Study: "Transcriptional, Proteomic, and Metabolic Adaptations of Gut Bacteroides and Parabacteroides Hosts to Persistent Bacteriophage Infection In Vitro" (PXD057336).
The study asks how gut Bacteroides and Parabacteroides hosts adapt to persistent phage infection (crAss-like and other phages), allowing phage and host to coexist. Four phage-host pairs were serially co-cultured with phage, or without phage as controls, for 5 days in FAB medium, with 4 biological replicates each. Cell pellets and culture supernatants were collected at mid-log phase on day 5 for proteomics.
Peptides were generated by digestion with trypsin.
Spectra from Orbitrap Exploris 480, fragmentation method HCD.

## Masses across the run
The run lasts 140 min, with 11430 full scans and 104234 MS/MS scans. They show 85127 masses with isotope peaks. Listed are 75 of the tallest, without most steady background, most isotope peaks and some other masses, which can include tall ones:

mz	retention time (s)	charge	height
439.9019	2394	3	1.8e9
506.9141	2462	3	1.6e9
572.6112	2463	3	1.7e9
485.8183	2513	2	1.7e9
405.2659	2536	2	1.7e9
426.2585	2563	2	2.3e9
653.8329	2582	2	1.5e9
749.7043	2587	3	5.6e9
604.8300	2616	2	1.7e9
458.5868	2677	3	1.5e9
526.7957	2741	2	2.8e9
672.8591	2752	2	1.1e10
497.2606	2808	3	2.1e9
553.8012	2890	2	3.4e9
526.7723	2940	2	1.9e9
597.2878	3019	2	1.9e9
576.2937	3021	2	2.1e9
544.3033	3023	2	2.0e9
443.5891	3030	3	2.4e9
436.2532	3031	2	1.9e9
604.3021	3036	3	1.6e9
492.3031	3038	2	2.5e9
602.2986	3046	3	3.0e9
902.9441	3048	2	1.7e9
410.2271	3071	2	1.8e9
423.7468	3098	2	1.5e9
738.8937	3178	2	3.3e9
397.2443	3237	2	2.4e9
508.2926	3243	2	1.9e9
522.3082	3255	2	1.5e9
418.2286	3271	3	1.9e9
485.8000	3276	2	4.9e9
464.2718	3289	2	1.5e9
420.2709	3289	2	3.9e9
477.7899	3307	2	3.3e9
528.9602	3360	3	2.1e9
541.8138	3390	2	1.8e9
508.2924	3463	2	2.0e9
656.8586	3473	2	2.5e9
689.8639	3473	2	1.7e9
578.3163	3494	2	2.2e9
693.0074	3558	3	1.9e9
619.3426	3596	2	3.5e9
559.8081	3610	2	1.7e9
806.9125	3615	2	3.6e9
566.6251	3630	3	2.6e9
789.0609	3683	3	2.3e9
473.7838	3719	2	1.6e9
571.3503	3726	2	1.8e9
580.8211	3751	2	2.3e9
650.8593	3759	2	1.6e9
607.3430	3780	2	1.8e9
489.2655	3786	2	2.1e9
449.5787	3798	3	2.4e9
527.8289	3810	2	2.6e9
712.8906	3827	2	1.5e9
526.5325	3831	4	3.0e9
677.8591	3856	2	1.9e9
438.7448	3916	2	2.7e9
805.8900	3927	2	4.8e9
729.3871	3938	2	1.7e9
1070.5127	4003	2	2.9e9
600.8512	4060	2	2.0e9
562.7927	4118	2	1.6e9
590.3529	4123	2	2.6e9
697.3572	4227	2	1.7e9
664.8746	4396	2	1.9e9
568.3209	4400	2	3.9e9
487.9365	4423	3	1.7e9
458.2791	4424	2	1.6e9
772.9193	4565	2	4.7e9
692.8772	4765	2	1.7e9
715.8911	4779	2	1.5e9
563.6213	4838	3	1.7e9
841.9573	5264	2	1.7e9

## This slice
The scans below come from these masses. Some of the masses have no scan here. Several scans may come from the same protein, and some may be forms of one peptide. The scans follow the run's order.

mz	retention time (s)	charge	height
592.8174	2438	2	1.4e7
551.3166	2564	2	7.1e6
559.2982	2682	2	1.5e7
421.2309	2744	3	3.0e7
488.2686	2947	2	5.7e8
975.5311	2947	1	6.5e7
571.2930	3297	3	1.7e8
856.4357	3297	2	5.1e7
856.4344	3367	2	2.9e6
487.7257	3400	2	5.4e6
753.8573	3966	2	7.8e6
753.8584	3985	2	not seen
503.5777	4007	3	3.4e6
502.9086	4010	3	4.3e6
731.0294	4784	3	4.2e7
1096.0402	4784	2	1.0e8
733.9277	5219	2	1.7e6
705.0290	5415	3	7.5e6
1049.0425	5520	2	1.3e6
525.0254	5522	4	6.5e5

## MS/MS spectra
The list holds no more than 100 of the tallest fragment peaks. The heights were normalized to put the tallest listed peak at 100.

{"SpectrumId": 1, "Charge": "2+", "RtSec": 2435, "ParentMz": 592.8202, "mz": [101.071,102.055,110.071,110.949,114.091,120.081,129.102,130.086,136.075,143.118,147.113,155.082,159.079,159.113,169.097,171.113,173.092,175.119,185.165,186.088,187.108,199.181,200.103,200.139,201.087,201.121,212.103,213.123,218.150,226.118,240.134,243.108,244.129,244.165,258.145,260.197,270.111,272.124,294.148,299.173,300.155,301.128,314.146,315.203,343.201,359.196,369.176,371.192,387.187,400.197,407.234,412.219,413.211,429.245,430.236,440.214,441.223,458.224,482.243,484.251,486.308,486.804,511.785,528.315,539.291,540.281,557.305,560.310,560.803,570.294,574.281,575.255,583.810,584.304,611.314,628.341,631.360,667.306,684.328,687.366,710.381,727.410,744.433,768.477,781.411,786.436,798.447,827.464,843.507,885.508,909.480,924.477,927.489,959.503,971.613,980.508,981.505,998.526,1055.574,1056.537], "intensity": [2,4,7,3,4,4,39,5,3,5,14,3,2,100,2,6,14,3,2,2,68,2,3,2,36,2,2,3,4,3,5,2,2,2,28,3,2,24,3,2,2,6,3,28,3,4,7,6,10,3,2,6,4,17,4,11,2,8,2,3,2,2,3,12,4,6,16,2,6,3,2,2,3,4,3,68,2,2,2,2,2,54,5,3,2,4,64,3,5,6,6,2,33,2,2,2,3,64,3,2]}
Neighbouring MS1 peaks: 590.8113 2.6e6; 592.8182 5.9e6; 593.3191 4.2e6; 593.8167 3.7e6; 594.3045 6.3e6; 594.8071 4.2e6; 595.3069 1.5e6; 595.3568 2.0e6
Best candidate: SVAEAVAQNPAK (confidence 0.99)
Source protein: Chromosomal replication initiator protein DnaA (dnaA, A0A415MX03, Bacteroides intestinalis)
Fragment ions: 101.07 immonium Q, 102.06 immonium E, 129.10 y1-H2O, 130.09 y1-NH3, 143.12 internal VA-CO, 147.11 y1, 159.11 a2, 169.10 b2-H2O, 171.11 internal VA, 173.09 internal AE-CO, 187.11 b2, 200.10 internal AQ, 200.14 y2-H2O, 201.09 internal AE, 201.12 y2-NH3, 212.10 internal NP, 218.15 y2, 240.13 b3-H2O, 243.11 internal QN, 258.15 b3, 272.12 internal AEA, 299.17 internal VAQ, 300.16 internal VAE, 314.15 internal AQN, 315.20 y3, 369.18 b4-H2O, 371.19 internal VAEA, 387.19 b4, 412.22 y4-NH3, 429.25 y4, 440.21 b5-H2O, 458.22 b5, 540.28 y5-NH3, 557.31 y5, 583.81 prec-H2O++, 584.30 prec-NH3++, 611.31 y6-NH3, 710.38 y7-NH3, 727.41 y7, 798.45 y8, 909.48 y9-H2O, 927.49 y9, 980.51 y10-H2O, 981.51 y10-NH3, 998.53 y10

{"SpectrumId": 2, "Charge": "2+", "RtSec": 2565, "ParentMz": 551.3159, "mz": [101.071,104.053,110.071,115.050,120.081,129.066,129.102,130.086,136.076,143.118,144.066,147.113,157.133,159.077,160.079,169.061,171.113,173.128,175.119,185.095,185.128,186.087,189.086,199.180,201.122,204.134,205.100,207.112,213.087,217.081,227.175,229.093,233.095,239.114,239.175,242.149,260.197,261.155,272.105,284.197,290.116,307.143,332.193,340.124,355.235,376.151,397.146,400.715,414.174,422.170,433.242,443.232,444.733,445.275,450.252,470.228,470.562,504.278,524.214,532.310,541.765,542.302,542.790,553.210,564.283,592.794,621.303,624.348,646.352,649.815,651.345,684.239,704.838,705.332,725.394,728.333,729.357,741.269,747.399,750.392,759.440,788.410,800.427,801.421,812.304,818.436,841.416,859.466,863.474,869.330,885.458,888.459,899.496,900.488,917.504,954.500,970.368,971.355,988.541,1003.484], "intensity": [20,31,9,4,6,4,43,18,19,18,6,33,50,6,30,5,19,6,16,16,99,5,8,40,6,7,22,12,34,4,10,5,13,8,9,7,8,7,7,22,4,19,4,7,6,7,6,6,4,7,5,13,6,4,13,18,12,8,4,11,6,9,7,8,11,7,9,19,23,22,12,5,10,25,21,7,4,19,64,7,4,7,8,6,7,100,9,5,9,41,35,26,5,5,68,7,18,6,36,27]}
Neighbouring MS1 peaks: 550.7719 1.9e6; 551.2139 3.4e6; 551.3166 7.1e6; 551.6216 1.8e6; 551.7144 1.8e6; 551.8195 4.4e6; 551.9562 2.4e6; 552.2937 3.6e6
Best candidate: IAVATNSGQIK (confidence 0.99)
Source protein: Enolase (eno, A0A3E4IMF6, Bacteroides intestinalis)
Fragment ions: 101.07 immonium Q, 129.10 y1-H2O, 130.09 y1-NH3, 147.11 y1, 157.13 a2, 185.13 b2, 242.15 internal AVA, 260.20 y2, 284.20 b3, 355.24 b4, 400.72 y8-H2O++, 445.28 y4, 450.25 y9-H2O++, 532.31 y5, 646.35 y6, 747.40 y7, 800.43 y8-H2O, 818.44 y8, 899.50 y9-H2O, 917.50 y9, 988.54 y10

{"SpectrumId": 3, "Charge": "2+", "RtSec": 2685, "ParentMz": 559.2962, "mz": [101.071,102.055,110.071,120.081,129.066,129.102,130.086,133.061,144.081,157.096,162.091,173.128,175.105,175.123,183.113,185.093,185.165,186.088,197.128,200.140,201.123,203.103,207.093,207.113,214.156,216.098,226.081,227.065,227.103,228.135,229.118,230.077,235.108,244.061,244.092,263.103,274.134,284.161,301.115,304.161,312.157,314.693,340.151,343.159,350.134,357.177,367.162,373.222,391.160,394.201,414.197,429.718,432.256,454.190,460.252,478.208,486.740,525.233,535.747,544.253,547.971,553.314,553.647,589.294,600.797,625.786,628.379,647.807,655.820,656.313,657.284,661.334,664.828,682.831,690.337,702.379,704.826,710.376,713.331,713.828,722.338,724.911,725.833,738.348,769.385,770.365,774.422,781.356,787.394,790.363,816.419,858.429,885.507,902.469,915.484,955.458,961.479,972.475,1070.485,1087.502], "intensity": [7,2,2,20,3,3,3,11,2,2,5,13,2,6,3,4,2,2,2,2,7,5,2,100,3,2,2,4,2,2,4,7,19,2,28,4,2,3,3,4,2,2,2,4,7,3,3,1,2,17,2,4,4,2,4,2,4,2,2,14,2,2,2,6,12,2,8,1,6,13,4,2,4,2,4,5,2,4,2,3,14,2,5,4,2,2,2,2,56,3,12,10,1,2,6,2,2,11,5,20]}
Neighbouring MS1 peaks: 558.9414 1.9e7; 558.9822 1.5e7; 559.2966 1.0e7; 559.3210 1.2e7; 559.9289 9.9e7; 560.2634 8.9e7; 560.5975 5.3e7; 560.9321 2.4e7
Best candidate: TTVNLESTPR (confidence 0.90)
Source protein: Chromosomal replication initiator protein DnaA (dnaA, A0A415MX03, Bacteroides intestinalis)
Fragment ions: 102.06 immonium E, 185.09 b2-H2O, 203.10 b2, 284.16 b3-H2O, 373.22 y3, 460.25 y4, 589.29 y5, 702.38 y6, 816.42 y7, 915.48 y8

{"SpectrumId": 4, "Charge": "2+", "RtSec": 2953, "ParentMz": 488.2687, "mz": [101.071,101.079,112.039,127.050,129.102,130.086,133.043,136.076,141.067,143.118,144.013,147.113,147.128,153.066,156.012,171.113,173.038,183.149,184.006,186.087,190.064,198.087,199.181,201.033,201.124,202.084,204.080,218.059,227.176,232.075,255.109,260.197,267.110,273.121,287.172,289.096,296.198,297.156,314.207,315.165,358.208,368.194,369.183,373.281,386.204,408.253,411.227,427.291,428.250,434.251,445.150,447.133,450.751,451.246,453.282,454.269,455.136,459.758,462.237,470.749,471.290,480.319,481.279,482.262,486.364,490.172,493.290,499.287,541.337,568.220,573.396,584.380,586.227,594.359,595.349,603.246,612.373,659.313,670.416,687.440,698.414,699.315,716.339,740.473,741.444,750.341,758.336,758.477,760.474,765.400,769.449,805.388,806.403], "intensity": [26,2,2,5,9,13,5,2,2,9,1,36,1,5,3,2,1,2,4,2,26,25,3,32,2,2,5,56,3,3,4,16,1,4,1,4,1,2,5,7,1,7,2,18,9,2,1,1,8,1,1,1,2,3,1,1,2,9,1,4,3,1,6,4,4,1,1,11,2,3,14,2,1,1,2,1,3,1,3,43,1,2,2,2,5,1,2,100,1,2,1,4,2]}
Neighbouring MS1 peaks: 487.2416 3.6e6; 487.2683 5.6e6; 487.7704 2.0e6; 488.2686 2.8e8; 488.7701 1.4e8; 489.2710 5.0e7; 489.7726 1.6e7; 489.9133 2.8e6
Best candidate: GC(cam)ANSILIK (confidence 0.99)
Source protein: Enolase (eno, A0A3E4IMF6, Bacteroides intestinalis)
Fragment ions: 129.10 y1-H2O, 130.09 y1-NH3, 133.04 immonium C(cam), 147.11 y1, 186.09 internal AN, 190.06 a2, 199.18 internal IL-CO, 201.12 internal SI, 202.08 internal NS, 204.08 internal C(cam)A-CO, 218.06 b2, 227.18 internal IL, 232.08 internal C(cam)A, 255.11 internal ANS-H2O, 260.20 y2, 273.12 internal ANS, 289.10 b3, 296.20 internal SIL-H2O, 297.16 internal NSI-H2O, 314.21 internal SIL, 315.17 internal NSI, 373.28 y3, 386.20 internal ANSI, 427.29 internal SILI, 428.25 internal NSIL, 450.75 y8-H2O++, 451.25 y8-NH3++, 459.76 y8++, 486.36 y4, 490.17 b5, 573.40 y5, 586.23 b6-NH3, 670.42 y6-NH3, 687.44 y6, 699.32 b7-NH3, 716.34 b7, 740.47 y7-H2O, 741.44 y7-NH3, 758.48 y7

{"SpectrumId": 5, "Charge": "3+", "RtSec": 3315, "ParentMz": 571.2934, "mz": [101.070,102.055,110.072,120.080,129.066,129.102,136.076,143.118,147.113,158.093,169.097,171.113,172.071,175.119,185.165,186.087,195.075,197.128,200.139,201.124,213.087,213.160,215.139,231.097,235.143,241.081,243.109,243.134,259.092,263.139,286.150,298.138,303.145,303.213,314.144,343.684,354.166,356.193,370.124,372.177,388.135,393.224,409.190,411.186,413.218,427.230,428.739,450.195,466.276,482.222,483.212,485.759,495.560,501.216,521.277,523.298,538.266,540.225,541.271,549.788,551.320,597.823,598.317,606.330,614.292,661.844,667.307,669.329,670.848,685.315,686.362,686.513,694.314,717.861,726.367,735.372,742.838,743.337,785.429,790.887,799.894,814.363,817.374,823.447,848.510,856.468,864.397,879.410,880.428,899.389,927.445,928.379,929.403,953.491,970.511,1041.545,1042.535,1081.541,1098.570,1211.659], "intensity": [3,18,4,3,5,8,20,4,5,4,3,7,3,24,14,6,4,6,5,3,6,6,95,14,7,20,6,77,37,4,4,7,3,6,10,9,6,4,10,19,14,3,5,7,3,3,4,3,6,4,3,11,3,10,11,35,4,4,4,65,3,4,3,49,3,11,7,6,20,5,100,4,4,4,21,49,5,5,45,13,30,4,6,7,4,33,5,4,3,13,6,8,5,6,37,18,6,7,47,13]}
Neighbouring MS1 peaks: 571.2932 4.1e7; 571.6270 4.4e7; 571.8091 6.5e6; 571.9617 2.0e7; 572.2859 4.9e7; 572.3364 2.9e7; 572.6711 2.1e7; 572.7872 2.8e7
Best candidate: IEEELGANAVYGYKR (confidence 0.99)
Source protein: Enolase (eno, A0A3E4IMF6, Bacteroides intestinalis)
Fragment ions: 101.07 internal GA-CO, 102.06 immonium E, 129.07 internal GA, 136.08 immonium Y, 143.12 internal LG-CO, 158.09 y1-NH3, 171.11 internal LG, 175.12 y1, 186.09 internal AN, 215.14 a2, 231.10 internal EE-CO, 235.14 internal VY-CO, 241.08 internal EE-H2O, 243.11 internal GAN, 243.13 b2, 259.09 internal EE, 263.14 internal VY, 303.21 y2, 314.14 internal GANA, 343.68 y5++, 354.17 b3-H2O, 356.19 internal LGAN, 370.12 internal EEE-H2O, 372.18 b3, 388.14 internal EEE, 393.22 y6++, 428.74 y7++, 466.28 y3, 483.21 b4-H2O, 485.76 y8++, 501.22 b4, 521.28 y9++, 523.30 y4, 541.27 y10-NH3++, 549.79 y10++, 597.82 y11-NH3++, 606.33 y11++, 661.84 y12-H2O++, 669.33 y5-NH3, 670.85 y12++, 686.36 y5, 726.37 y13-H2O++, 735.37 y13++, 785.43 y6, 790.89 y14-H2O++, 799.89 y14++, 856.47 y7, 927.45 b9, 953.49 y8-NH3, 970.51 y8, 1041.55 y9, 1081.54 y10-NH3, 1098.57 y10, 1211.66 y11

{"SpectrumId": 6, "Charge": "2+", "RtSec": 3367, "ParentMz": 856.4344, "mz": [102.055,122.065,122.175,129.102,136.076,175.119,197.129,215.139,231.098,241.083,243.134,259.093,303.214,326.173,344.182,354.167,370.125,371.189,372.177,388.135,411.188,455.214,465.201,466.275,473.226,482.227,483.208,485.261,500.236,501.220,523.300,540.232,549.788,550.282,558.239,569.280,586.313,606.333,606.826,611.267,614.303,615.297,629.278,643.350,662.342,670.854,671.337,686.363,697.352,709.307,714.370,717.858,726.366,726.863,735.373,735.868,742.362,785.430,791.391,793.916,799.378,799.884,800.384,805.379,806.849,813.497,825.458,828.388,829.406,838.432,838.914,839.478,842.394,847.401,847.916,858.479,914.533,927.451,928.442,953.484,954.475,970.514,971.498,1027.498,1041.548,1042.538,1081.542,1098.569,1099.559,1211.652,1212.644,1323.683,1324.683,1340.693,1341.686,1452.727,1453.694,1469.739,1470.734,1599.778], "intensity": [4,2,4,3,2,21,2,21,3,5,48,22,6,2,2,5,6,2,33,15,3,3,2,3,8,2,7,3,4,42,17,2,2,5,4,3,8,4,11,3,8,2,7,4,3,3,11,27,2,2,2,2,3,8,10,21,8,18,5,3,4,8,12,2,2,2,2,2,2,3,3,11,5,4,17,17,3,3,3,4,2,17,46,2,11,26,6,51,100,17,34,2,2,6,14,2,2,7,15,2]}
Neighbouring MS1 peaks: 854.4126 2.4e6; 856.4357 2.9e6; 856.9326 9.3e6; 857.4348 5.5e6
The same neutral mass as scan 5, in a different charge state. Shared peaks include that scan's y8, y9, y10, y10++, y11, y11++, y12++ and y13++.
Best candidate: IEEELGANAVYGYKR (confidence 0.99)
Source protein: Enolase (eno, A0A3E4IMF6, Bacteroides intestinalis)
Fragment ions: 102.06 immonium E, 136.08 immonium Y, 175.12 y1, 215.14 a2, 231.10 internal EE-CO, 241.08 internal EE-H2O, 243.13 b2, 259.09 internal EE, 303.21 y2, 344.18 a3, 354.17 b3-H2O, 370.13 internal EEE-H2O, 372.18 b3, 388.14 internal EEE, 466.28 y3, 473.23 a4, 483.21 b4-H2O, 501.22 b4, 523.30 y4, 549.79 y10++, 586.31 a5, 606.33 y11++, 614.30 b5, 662.34 y12-NH3++, 670.85 y12++, 686.36 y5, 714.37 a7, 726.37 y13-H2O++, 726.86 y13-NH3++, 735.37 y13++, 742.36 b7, 785.43 y6, 847.92 prec-NH3++, 927.45 b9, 953.48 y8-NH3, 970.51 y8, 1041.55 y9, 1081.54 y10-NH3, 1098.57 y10, 1211.65 y11, 1340.69 y12, 1469.74 y13

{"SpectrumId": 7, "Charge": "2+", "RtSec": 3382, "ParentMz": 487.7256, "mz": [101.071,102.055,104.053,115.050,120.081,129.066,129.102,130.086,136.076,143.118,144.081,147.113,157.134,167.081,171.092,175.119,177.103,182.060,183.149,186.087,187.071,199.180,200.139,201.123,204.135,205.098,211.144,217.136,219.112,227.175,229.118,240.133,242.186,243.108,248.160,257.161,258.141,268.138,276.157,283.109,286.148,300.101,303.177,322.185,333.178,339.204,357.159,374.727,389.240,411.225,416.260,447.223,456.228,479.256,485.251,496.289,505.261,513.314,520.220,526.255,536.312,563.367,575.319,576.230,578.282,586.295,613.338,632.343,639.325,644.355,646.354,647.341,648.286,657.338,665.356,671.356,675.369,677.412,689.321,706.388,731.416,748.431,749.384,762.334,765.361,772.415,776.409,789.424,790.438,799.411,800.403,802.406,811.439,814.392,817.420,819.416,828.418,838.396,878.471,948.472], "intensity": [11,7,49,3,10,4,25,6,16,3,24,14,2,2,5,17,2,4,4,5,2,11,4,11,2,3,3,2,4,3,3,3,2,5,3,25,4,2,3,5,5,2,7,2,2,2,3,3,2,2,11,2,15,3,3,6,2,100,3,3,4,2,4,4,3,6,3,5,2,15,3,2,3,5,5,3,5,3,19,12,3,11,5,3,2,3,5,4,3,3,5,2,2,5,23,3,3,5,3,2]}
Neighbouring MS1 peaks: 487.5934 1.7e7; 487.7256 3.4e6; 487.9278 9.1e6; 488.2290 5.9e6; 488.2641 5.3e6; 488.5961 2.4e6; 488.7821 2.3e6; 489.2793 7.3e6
Best candidate: DGIYDYTK (confidence 0.90)
Source protein: Enolase (eno, A0A3E4IMF6, Bacteroides intestinalis)
Fragment ions: 129.10 y1-H2O, 130.09 y1-NH3, 136.08 immonium Y, 147.11 y1, 248.16 y2, 258.14 a3, 411.23 y3, 526.26 y4, 689.32 y5, 802.41 y6
Probably co-isolated: KIGFEGGQMPLQR, 3+, precursor 487.59. Ions: 175.12 y1, 242.19 b2, 303.18 y2, 513.31 y4, 575.32 b5, 632.34 b6, 644.36 y5, 772.42 y6, 817.42 b8, 948.47 b9

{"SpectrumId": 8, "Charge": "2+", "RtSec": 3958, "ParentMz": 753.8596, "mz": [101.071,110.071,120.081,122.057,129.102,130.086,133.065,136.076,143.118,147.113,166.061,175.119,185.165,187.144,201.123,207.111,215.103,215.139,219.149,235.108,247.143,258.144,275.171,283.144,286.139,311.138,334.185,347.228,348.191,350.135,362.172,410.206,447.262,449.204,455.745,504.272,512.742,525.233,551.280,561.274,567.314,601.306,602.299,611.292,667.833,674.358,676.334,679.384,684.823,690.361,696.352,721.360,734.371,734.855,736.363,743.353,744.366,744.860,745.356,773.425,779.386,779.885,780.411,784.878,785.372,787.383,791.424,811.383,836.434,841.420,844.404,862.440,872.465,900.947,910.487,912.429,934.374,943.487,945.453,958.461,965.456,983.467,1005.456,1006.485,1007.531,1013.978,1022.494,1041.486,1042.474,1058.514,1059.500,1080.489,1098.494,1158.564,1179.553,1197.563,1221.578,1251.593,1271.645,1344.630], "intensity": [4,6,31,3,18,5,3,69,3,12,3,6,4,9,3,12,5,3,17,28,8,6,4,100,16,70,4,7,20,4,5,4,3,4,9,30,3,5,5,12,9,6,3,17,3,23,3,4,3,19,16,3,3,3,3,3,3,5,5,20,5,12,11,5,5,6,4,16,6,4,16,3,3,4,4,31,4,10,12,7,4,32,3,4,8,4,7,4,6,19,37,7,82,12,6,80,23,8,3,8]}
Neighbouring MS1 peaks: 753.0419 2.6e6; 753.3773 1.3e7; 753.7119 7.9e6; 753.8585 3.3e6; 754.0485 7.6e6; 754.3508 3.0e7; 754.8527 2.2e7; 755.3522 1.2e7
Compared with scan 7, the neutral mass is about 532.27 Da heavier. Shared peaks include scan 7's y1. Moved by the same mass: that scan's y3 to 943.49 (y8 here), y4 to 1058.51 (y9 here), y5 to 1221.58 (y10 here).
Best candidate: DGIYDYTKFEGAK (confidence 0.99)
Source protein: Enolase (eno, A0A3E4IMF6, Bacteroides intestinalis)
Fragment ions: 120.08 immonium F, 129.10 y1-H2O, 130.09 y1-NH3, 136.08 immonium Y, 147.11 y1, 201.12 y2-NH3, 258.14 a3, 275.17 y3, 286.14 b3, 449.20 b4, 551.28 y5, 611.29 y10++, 667.83 y11++, 744.86 prec-H2O++, 745.36 prec-H2O++ isotope, 943.49 y8, 1041.49 y9-NH3, 1058.51 y9, 1221.58 y10
Probably co-isolated: YFVDATDEGYTVK, 2+, precursor 754.35. Ions: 311.14 b2, 347.23 y3, 410.21 b3, 525.23 b4, 567.31 y5, 696.35 y6, 811.38 y7, 912.43 y8, 983.47 y9, 1098.49 y10, 1197.56 y11, 1344.63 y12

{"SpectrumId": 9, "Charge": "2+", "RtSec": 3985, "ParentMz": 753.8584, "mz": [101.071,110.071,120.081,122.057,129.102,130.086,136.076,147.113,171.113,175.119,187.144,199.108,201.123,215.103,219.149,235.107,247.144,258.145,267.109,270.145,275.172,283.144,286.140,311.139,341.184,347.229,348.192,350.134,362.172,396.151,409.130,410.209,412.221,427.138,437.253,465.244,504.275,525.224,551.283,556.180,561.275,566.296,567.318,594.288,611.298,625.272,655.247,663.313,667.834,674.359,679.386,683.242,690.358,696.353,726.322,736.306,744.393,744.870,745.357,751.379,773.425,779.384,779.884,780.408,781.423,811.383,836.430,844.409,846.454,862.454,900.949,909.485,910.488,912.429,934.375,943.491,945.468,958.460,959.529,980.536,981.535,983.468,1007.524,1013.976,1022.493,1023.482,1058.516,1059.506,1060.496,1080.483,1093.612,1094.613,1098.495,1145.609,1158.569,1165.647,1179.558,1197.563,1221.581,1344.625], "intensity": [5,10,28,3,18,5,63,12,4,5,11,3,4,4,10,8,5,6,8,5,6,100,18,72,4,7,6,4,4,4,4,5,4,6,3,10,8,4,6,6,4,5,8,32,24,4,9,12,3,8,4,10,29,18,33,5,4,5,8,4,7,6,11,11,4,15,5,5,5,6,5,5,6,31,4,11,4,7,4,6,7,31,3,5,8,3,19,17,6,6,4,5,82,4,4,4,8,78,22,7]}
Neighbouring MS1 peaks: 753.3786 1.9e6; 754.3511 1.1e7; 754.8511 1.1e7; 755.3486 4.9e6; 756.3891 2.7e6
Same precursor as scan 8 and at about the same time. Recurring here: scan 8's y1, y3, y5, y8, y9, y10, y10++ and y11++.
Best candidate: DGIYDYTKFEGAK (confidence 0.99)
Source protein: Enolase (eno, A0A3E4IMF6, Bacteroides intestinalis)
Fragment ions: 120.08 immonium F, 129.10 y1-H2O, 130.09 y1-NH3, 136.08 immonium Y, 147.11 y1, 201.12 y2-NH3, 258.15 a3, 275.17 y3, 286.14 b3, 551.28 y5, 611.30 y10++, 667.83 y11++, 679.39 y6, 696.35 y12++, 745.36 prec-NH3++, 943.49 y8, 1058.52 y9, 1221.58 y10
Probably co-isolated: YFVDATDEGYTVK, 2+, precursor 754.35. Ions: 311.14 b2, 347.23 y3, 410.21 b3, 567.32 y5, 811.38 y7, 912.43 y8, 983.47 y9, 1098.50 y10, 1197.56 y11, 1344.63 y12

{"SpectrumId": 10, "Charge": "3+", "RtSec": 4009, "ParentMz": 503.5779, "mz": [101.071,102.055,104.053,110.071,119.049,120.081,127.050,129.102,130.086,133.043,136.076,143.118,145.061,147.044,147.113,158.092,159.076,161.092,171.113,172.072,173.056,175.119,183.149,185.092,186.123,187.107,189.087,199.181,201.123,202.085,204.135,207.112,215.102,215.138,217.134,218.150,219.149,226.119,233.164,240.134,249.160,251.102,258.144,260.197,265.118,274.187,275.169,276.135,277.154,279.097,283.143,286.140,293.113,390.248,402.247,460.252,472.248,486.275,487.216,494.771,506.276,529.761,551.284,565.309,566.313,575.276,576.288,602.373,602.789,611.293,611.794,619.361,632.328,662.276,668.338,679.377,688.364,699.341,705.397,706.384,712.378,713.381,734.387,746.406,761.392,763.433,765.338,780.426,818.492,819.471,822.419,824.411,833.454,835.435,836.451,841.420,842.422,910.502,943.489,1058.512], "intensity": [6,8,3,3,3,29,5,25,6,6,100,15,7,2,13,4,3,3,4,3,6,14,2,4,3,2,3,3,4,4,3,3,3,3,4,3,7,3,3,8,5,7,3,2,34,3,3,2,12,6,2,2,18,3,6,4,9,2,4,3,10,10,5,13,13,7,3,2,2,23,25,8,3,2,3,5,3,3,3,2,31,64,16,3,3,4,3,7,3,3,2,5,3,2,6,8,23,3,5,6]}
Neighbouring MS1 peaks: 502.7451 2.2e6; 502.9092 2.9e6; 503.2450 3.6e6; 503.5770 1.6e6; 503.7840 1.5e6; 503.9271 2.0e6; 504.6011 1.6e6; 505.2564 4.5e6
Best candidate: DGIYDYTKFEGAK selected as M+2 (confidence 0.99)
Source protein: Enolase (eno, A0A3E4IMF6, Bacteroides intestinalis)
Fragment ions: 102.06 immonium E, 120.08 immonium F, 129.10 y1-H2O, 130.09 y1-NH3, 136.08 immonium Y, 145.06 a2, 147.11 y1, 173.06 b2, 201.12 y2-NH3, 218.15 y2, 258.14 a3, 275.17 y3, 286.14 b3, 472.25 y8++, 529.76 y9++, 551.28 y5, 611.29 y10++, 611.79 y10++ isotope, 679.38 y6, 780.43 y7, 943.49 y8, 1058.51 y9

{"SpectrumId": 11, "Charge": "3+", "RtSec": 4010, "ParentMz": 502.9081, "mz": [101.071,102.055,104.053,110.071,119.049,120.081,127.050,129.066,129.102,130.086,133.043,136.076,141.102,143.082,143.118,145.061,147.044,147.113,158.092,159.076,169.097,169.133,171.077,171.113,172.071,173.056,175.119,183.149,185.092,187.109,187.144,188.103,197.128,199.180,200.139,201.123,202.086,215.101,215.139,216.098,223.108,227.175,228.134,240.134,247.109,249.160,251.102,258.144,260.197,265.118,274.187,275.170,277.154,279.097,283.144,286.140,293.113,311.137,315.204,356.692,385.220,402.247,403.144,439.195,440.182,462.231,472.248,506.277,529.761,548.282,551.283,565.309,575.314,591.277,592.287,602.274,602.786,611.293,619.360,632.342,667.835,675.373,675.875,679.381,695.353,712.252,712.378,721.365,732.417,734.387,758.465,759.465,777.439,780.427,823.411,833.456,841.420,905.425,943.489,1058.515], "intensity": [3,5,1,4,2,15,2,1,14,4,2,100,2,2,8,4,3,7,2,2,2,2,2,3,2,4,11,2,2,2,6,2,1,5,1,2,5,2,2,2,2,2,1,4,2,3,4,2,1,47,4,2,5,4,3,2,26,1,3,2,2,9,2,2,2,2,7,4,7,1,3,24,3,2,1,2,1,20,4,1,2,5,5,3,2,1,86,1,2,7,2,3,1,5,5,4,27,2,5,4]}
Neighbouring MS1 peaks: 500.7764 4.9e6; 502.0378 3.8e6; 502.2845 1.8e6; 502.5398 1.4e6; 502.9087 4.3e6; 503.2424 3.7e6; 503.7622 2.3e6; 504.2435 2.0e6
The same neutral mass as scan 9, in a different charge state and at about the same time. The peaks in common include that scan's y1, y3, y5, y6, y8, y9, y10++ and y11++.
Best candidate: DGIYDYTKFEGAK (confidence 0.99)
Source protein: Enolase (eno, A0A3E4IMF6, Bacteroides intestinalis)
Fragment ions: 102.06 immonium E, 120.08 immonium F, 129.10 y1-H2O, 130.09 y1-NH3, 136.08 immonium Y, 145.06 a2, 147.11 y1, 173.06 b2, 200.14 y2-H2O, 201.12 y2-NH3, 258.14 a3, 275.17 y3, 286.14 b3, 472.25 y8++, 529.76 y9++, 551.28 y5, 602.79 y10-NH3++, 611.29 y10++, 667.84 y11++, 679.38 y6, 780.43 y7, 943.49 y8, 1058.52 y9

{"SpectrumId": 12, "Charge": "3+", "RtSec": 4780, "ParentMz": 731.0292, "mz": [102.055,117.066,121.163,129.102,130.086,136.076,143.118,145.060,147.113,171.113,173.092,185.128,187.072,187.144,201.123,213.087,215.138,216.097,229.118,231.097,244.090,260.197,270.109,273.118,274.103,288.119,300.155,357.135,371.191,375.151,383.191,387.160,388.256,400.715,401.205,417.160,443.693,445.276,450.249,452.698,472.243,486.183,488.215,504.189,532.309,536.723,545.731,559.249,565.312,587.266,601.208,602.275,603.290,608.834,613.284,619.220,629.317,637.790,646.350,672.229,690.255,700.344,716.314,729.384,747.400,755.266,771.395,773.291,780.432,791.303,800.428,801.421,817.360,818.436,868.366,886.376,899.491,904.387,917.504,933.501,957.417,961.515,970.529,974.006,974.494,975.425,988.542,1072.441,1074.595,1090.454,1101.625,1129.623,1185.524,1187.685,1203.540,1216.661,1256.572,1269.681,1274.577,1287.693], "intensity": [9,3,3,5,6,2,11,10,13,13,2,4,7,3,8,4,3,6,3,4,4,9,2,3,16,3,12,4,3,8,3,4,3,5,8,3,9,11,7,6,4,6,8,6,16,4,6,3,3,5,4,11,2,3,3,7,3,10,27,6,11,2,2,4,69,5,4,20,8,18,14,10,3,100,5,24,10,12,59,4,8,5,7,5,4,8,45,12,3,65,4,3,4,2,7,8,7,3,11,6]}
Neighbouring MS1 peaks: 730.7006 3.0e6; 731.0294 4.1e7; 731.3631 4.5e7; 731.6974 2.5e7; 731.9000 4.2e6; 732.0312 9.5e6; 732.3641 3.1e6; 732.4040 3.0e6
Relative to scan 2, this peptide measures about 1089.45 Da heavier. The peaks in common include that scan's y2, y4, y5, y6, y7, y8, y9 and y10. Shifted by that mass: that scan's b2 to 1274.58 (b13 here).
Best candidate: SGETEDATIADIAVATNSGQIK (confidence 0.99)
Source protein: Enolase (eno, A0A3E4IMF6, Bacteroides intestinalis)
Fragment ions: 102.06 immonium E, 117.07 a2, 129.10 y1-H2O, 130.09 y1-NH3, 143.12 internal AV-CO, 145.06 b2, 147.11 y1, 171.11 internal AV, 173.09 internal AT, 185.13 internal IA, 187.07 internal GE, 187.14 internal TI-CO, 201.12 internal DI-CO, 213.09 internal ET-H2O, 215.14 internal TI, 216.10 internal TN, 229.12 internal DI, 231.10 internal ET, 260.20 y2, 270.11 internal GET-H2O, 273.12 internal SGQ, 274.10 b3, 288.12 internal GET, 300.16 internal IAD, 371.19 internal ADIA, 375.15 b4, 387.16 internal NSGQ, 388.26 y3, 400.72 y8-H2O++, 401.21 y8-NH3++, 417.16 internal GETE, 445.28 y4, 450.25 y9-H2O++, 486.18 b5-H2O, 504.19 b5, 532.31 y5, 601.21 b6-H2O, 608.83 y12++, 619.22 b6, 646.35 y6, 690.26 b7, 729.38 y7-H2O, 747.40 y7, 773.29 b8-H2O, 791.30 b8, 800.43 y8-H2O, 818.44 y8, 886.38 b9-H2O, 899.49 y9-H2O, 904.39 b9, 917.50 y9, 957.42 b10-H2O, 970.53 y10-H2O, 975.43 b10, 988.54 y10, 1072.44 b11-H2O, 1090.45 b11, 1101.63 y11, 1185.52 b12-H2O, 1203.54 b12, 1216.66 y12, 1256.57 b13-H2O, 1269.68 y13-H2O, 1274.58 b13, 1287.69 y13

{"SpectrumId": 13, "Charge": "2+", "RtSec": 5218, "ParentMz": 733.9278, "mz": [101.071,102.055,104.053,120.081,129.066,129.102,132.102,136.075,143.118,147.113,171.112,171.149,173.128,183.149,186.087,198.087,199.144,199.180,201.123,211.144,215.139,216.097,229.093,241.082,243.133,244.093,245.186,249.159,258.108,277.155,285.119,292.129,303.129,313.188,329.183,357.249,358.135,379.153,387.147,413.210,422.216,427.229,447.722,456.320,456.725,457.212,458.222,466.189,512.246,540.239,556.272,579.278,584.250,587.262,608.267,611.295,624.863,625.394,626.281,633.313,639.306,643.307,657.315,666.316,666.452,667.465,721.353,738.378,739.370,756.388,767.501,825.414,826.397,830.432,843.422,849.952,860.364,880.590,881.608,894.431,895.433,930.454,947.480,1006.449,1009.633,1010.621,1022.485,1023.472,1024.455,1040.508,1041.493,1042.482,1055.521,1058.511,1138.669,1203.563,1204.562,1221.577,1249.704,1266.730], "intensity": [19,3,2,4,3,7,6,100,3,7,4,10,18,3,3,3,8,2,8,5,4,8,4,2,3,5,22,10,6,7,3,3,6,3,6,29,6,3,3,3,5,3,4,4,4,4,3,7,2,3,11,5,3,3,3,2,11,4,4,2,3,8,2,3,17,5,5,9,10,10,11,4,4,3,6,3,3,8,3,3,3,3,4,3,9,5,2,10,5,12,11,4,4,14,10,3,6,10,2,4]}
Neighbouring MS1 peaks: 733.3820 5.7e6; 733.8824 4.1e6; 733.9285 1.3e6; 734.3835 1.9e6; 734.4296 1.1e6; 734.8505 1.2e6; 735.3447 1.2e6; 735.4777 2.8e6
Best candidate: SIQEELTPIVPLK (confidence 0.99)
Source protein: Retaining alpha-galactosidase (BILFYP9_03871, A0A6N2WVQ1, Bacteroides intestinalis)
Fragment ions: 101.07 immonium Q, 102.06 immonium E, 129.10 y1-H2O, 147.11 y1, 173.13 a2, 201.12 b2, 329.18 b3, 357.25 y3, 456.32 y4, 458.22 b4, 587.26 b5, 624.86 y11-H2O++, 666.45 y6, 767.50 y7, 880.59 y8, 1009.63 y9, 1138.67 y10, 1249.70 y11-NH3, 1266.73 y11
Probably co-isolated: VVNNESISSQYII, 2+, precursor 733.38. Ions: 132.10 y1, 199.14 b2, 245.19 y2, 313.19 b3, 427.23 b4, 556.27 b5, 643.31 b6, 756.39 b7, 843.42 b8, 930.45 b9, 1058.51 b10, 1221.58 b11

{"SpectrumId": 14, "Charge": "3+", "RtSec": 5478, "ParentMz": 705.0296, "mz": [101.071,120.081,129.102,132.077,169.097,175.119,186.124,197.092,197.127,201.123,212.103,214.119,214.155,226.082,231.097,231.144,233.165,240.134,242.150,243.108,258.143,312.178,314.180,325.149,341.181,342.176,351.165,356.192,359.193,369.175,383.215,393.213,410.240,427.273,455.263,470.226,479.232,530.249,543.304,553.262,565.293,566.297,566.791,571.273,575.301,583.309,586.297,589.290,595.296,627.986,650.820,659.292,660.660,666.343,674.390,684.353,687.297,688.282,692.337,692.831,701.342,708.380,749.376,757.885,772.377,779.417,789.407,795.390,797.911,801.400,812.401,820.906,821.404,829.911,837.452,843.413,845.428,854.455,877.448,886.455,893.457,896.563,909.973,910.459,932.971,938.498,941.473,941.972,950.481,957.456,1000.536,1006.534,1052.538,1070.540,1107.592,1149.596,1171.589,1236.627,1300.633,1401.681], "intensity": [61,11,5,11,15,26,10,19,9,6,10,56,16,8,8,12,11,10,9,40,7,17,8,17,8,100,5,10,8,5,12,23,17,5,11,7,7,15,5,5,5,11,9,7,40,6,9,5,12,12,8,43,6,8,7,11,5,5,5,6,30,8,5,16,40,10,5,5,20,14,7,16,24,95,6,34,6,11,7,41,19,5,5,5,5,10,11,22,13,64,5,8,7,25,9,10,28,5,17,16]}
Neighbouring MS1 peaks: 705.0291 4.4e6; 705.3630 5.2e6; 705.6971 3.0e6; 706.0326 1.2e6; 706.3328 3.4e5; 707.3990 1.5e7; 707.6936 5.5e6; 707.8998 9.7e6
Best candidate: VNQIGSLTETLNAIEM(ox)AHR (confidence 0.99)
Source protein: Enolase (eno, A0A3E4IMF6, Bacteroides intestinalis)
Fragment ions: 101.07 immonium Q, 175.12 y1, 186.12 a2, 197.09 b2-NH3, 201.12 internal SL, 214.12 b2, 214.16 internal QI-CO, 231.10 internal TE, 240.13 internal IGS-H2O, 242.15 internal QI, 243.11 internal NQ, 258.14 internal IGS, 312.18 y2, 314.18 a3, 325.15 b3-NH3, 342.18 b3, 356.19 internal NQI, 359.19 internal GSLT, 383.22 y3, 455.26 b4, 470.23 y8-H2O++, 479.23 y8++, 530.25 y4, 586.30 y10++, 595.30 y5-CH4SO, 650.82 y11++, 659.29 y5, 692.34 y12-H2O++, 692.83 y12-NH3++, 701.34 y12++, 708.38 y6-CH4SO, 749.38 y13-NH3++, 757.89 y13++, 772.38 y6, 779.42 y7-CH4SO, 797.91 y15-CH4SO++, 801.40 y14++, 820.91 y15-H2O++, 821.40 y15-NH3++, 829.91 y15++, 843.41 y7, 854.46 y16-CH4SO++, 877.45 y16-H2O++, 886.46 y16++, 893.46 y8-CH4SO, 941.47 y17-H2O++, 941.97 y17-NH3++, 950.48 y17++, 957.46 y8, 1052.54 y9-H2O, 1070.54 y9, 1107.59 y10-CH4SO, 1171.59 y10, 1236.63 y11-CH4SO, 1300.63 y11, 1401.68 y12

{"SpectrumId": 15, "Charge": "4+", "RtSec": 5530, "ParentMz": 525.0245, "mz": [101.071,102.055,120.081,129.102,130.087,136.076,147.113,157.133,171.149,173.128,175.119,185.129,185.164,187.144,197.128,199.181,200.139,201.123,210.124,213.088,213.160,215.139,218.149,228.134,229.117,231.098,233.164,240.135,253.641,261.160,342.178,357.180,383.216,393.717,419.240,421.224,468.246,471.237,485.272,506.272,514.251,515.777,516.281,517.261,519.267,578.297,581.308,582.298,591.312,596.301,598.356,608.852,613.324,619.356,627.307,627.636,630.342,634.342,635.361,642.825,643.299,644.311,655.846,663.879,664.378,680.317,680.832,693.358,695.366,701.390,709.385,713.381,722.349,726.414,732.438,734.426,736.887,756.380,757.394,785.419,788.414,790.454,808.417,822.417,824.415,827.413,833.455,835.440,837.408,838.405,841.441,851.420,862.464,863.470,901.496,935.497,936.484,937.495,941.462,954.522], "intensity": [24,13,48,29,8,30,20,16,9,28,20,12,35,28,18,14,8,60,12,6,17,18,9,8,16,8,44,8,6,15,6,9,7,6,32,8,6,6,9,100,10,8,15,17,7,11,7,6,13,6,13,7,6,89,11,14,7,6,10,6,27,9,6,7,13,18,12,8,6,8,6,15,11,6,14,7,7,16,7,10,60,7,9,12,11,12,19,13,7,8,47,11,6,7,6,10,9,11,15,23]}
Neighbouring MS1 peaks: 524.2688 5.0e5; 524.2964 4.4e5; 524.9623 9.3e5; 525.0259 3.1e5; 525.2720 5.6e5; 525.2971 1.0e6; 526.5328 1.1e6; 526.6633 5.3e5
Against scan 14, this peptide measures about 16.00 Da lighter. Shared peaks include that scan's b3, y1 and y3. Shifted by that mass: that scan's y4 to 514.25, y5 to 643.30, y6 to 756.38, y7 to 827.41, y8 to 941.46.
Best candidate: VNQIGSLTETLNAIEMAHR (confidence 0.90)
Source protein: Enolase (eno, A0A3E4IMF6, Bacteroides intestinalis)
Fragment ions: 101.07 immonium Q, 102.06 immonium E, 175.12 y1, 342.18 b3, 383.22 y3, 471.24 y8++, 514.25 y4, 519.27 y9-NH3++, 578.30 y10++, 581.31 b6-H2O, 582.30 b6-NH3, 642.83 y11++, 643.30 y5, 693.36 y12++, 695.37 b7-NH3, 756.38 y6, 827.41 y7, 941.46 y8
Probably co-isolated: DLQKIDQIISPFR, 3+, precursor 524.96. Ions: 229.12 b2, 357.18 b3, 419.24 y3, 485.27 b4, 506.27 y4, 598.36 b5, 619.36 y5, 713.38 b6, 732.44 y6, 841.44 b7, 954.52 b8

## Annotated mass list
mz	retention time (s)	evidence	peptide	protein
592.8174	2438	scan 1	SVAEAVAQNPAK	dnaA
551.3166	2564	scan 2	IAVATNSGQIK	eno
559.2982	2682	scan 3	TTVNLESTPR	dnaA
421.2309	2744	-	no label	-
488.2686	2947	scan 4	GC(cam)ANSILIK	eno
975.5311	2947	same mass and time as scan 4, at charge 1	GC(cam)ANSILIK	eno
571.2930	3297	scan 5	IEEELGANAVYGYKR	eno
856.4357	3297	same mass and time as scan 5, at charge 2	IEEELGANAVYGYKR	eno
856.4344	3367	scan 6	IEEELGANAVYGYKR	eno
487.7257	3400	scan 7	DGIYDYTK	eno
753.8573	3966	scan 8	DGIYDYTKFEGAK	eno
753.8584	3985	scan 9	DGIYDYTKFEGAK	eno
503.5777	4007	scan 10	DGIYDYTKFEGAK selected as M+2	eno
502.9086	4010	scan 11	DGIYDYTKFEGAK	eno
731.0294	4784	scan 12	SGETEDATIADIAVATNSGQIK	eno
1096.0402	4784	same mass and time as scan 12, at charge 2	SGETEDATIADIAVATNSGQIK	eno
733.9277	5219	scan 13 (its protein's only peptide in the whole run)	SIQEELTPIVPLK	Retaining alpha-galactosidase (A0A6N2WVQ1) (rests on one peptide)
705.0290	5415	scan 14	VNQIGSLTETLNAIEM(ox)AHR	eno
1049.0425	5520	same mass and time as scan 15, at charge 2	VNQIGSLTETLNAIEMAHR	eno
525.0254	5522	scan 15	VNQIGSLTETLNAIEMAHR	eno

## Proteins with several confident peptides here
- Scans 1 and 3: 2 peptides of Chromosomal replication initiator protein DnaA (dnaA, A0A415MX03, Bacteroides intestinalis). These scans cover residues 90-99 and 144-155 of its 462 residues.
- Scans 2, 4, 5, 6, 7, 8, 9, 10, 11, 12, 14 and 15: 7 peptides of Enolase (eno, A0A3E4IMF6, Bacteroides intestinalis). These scans cover residues 250-262, 332-359, 370-391 and 410-424 of its 426 residues.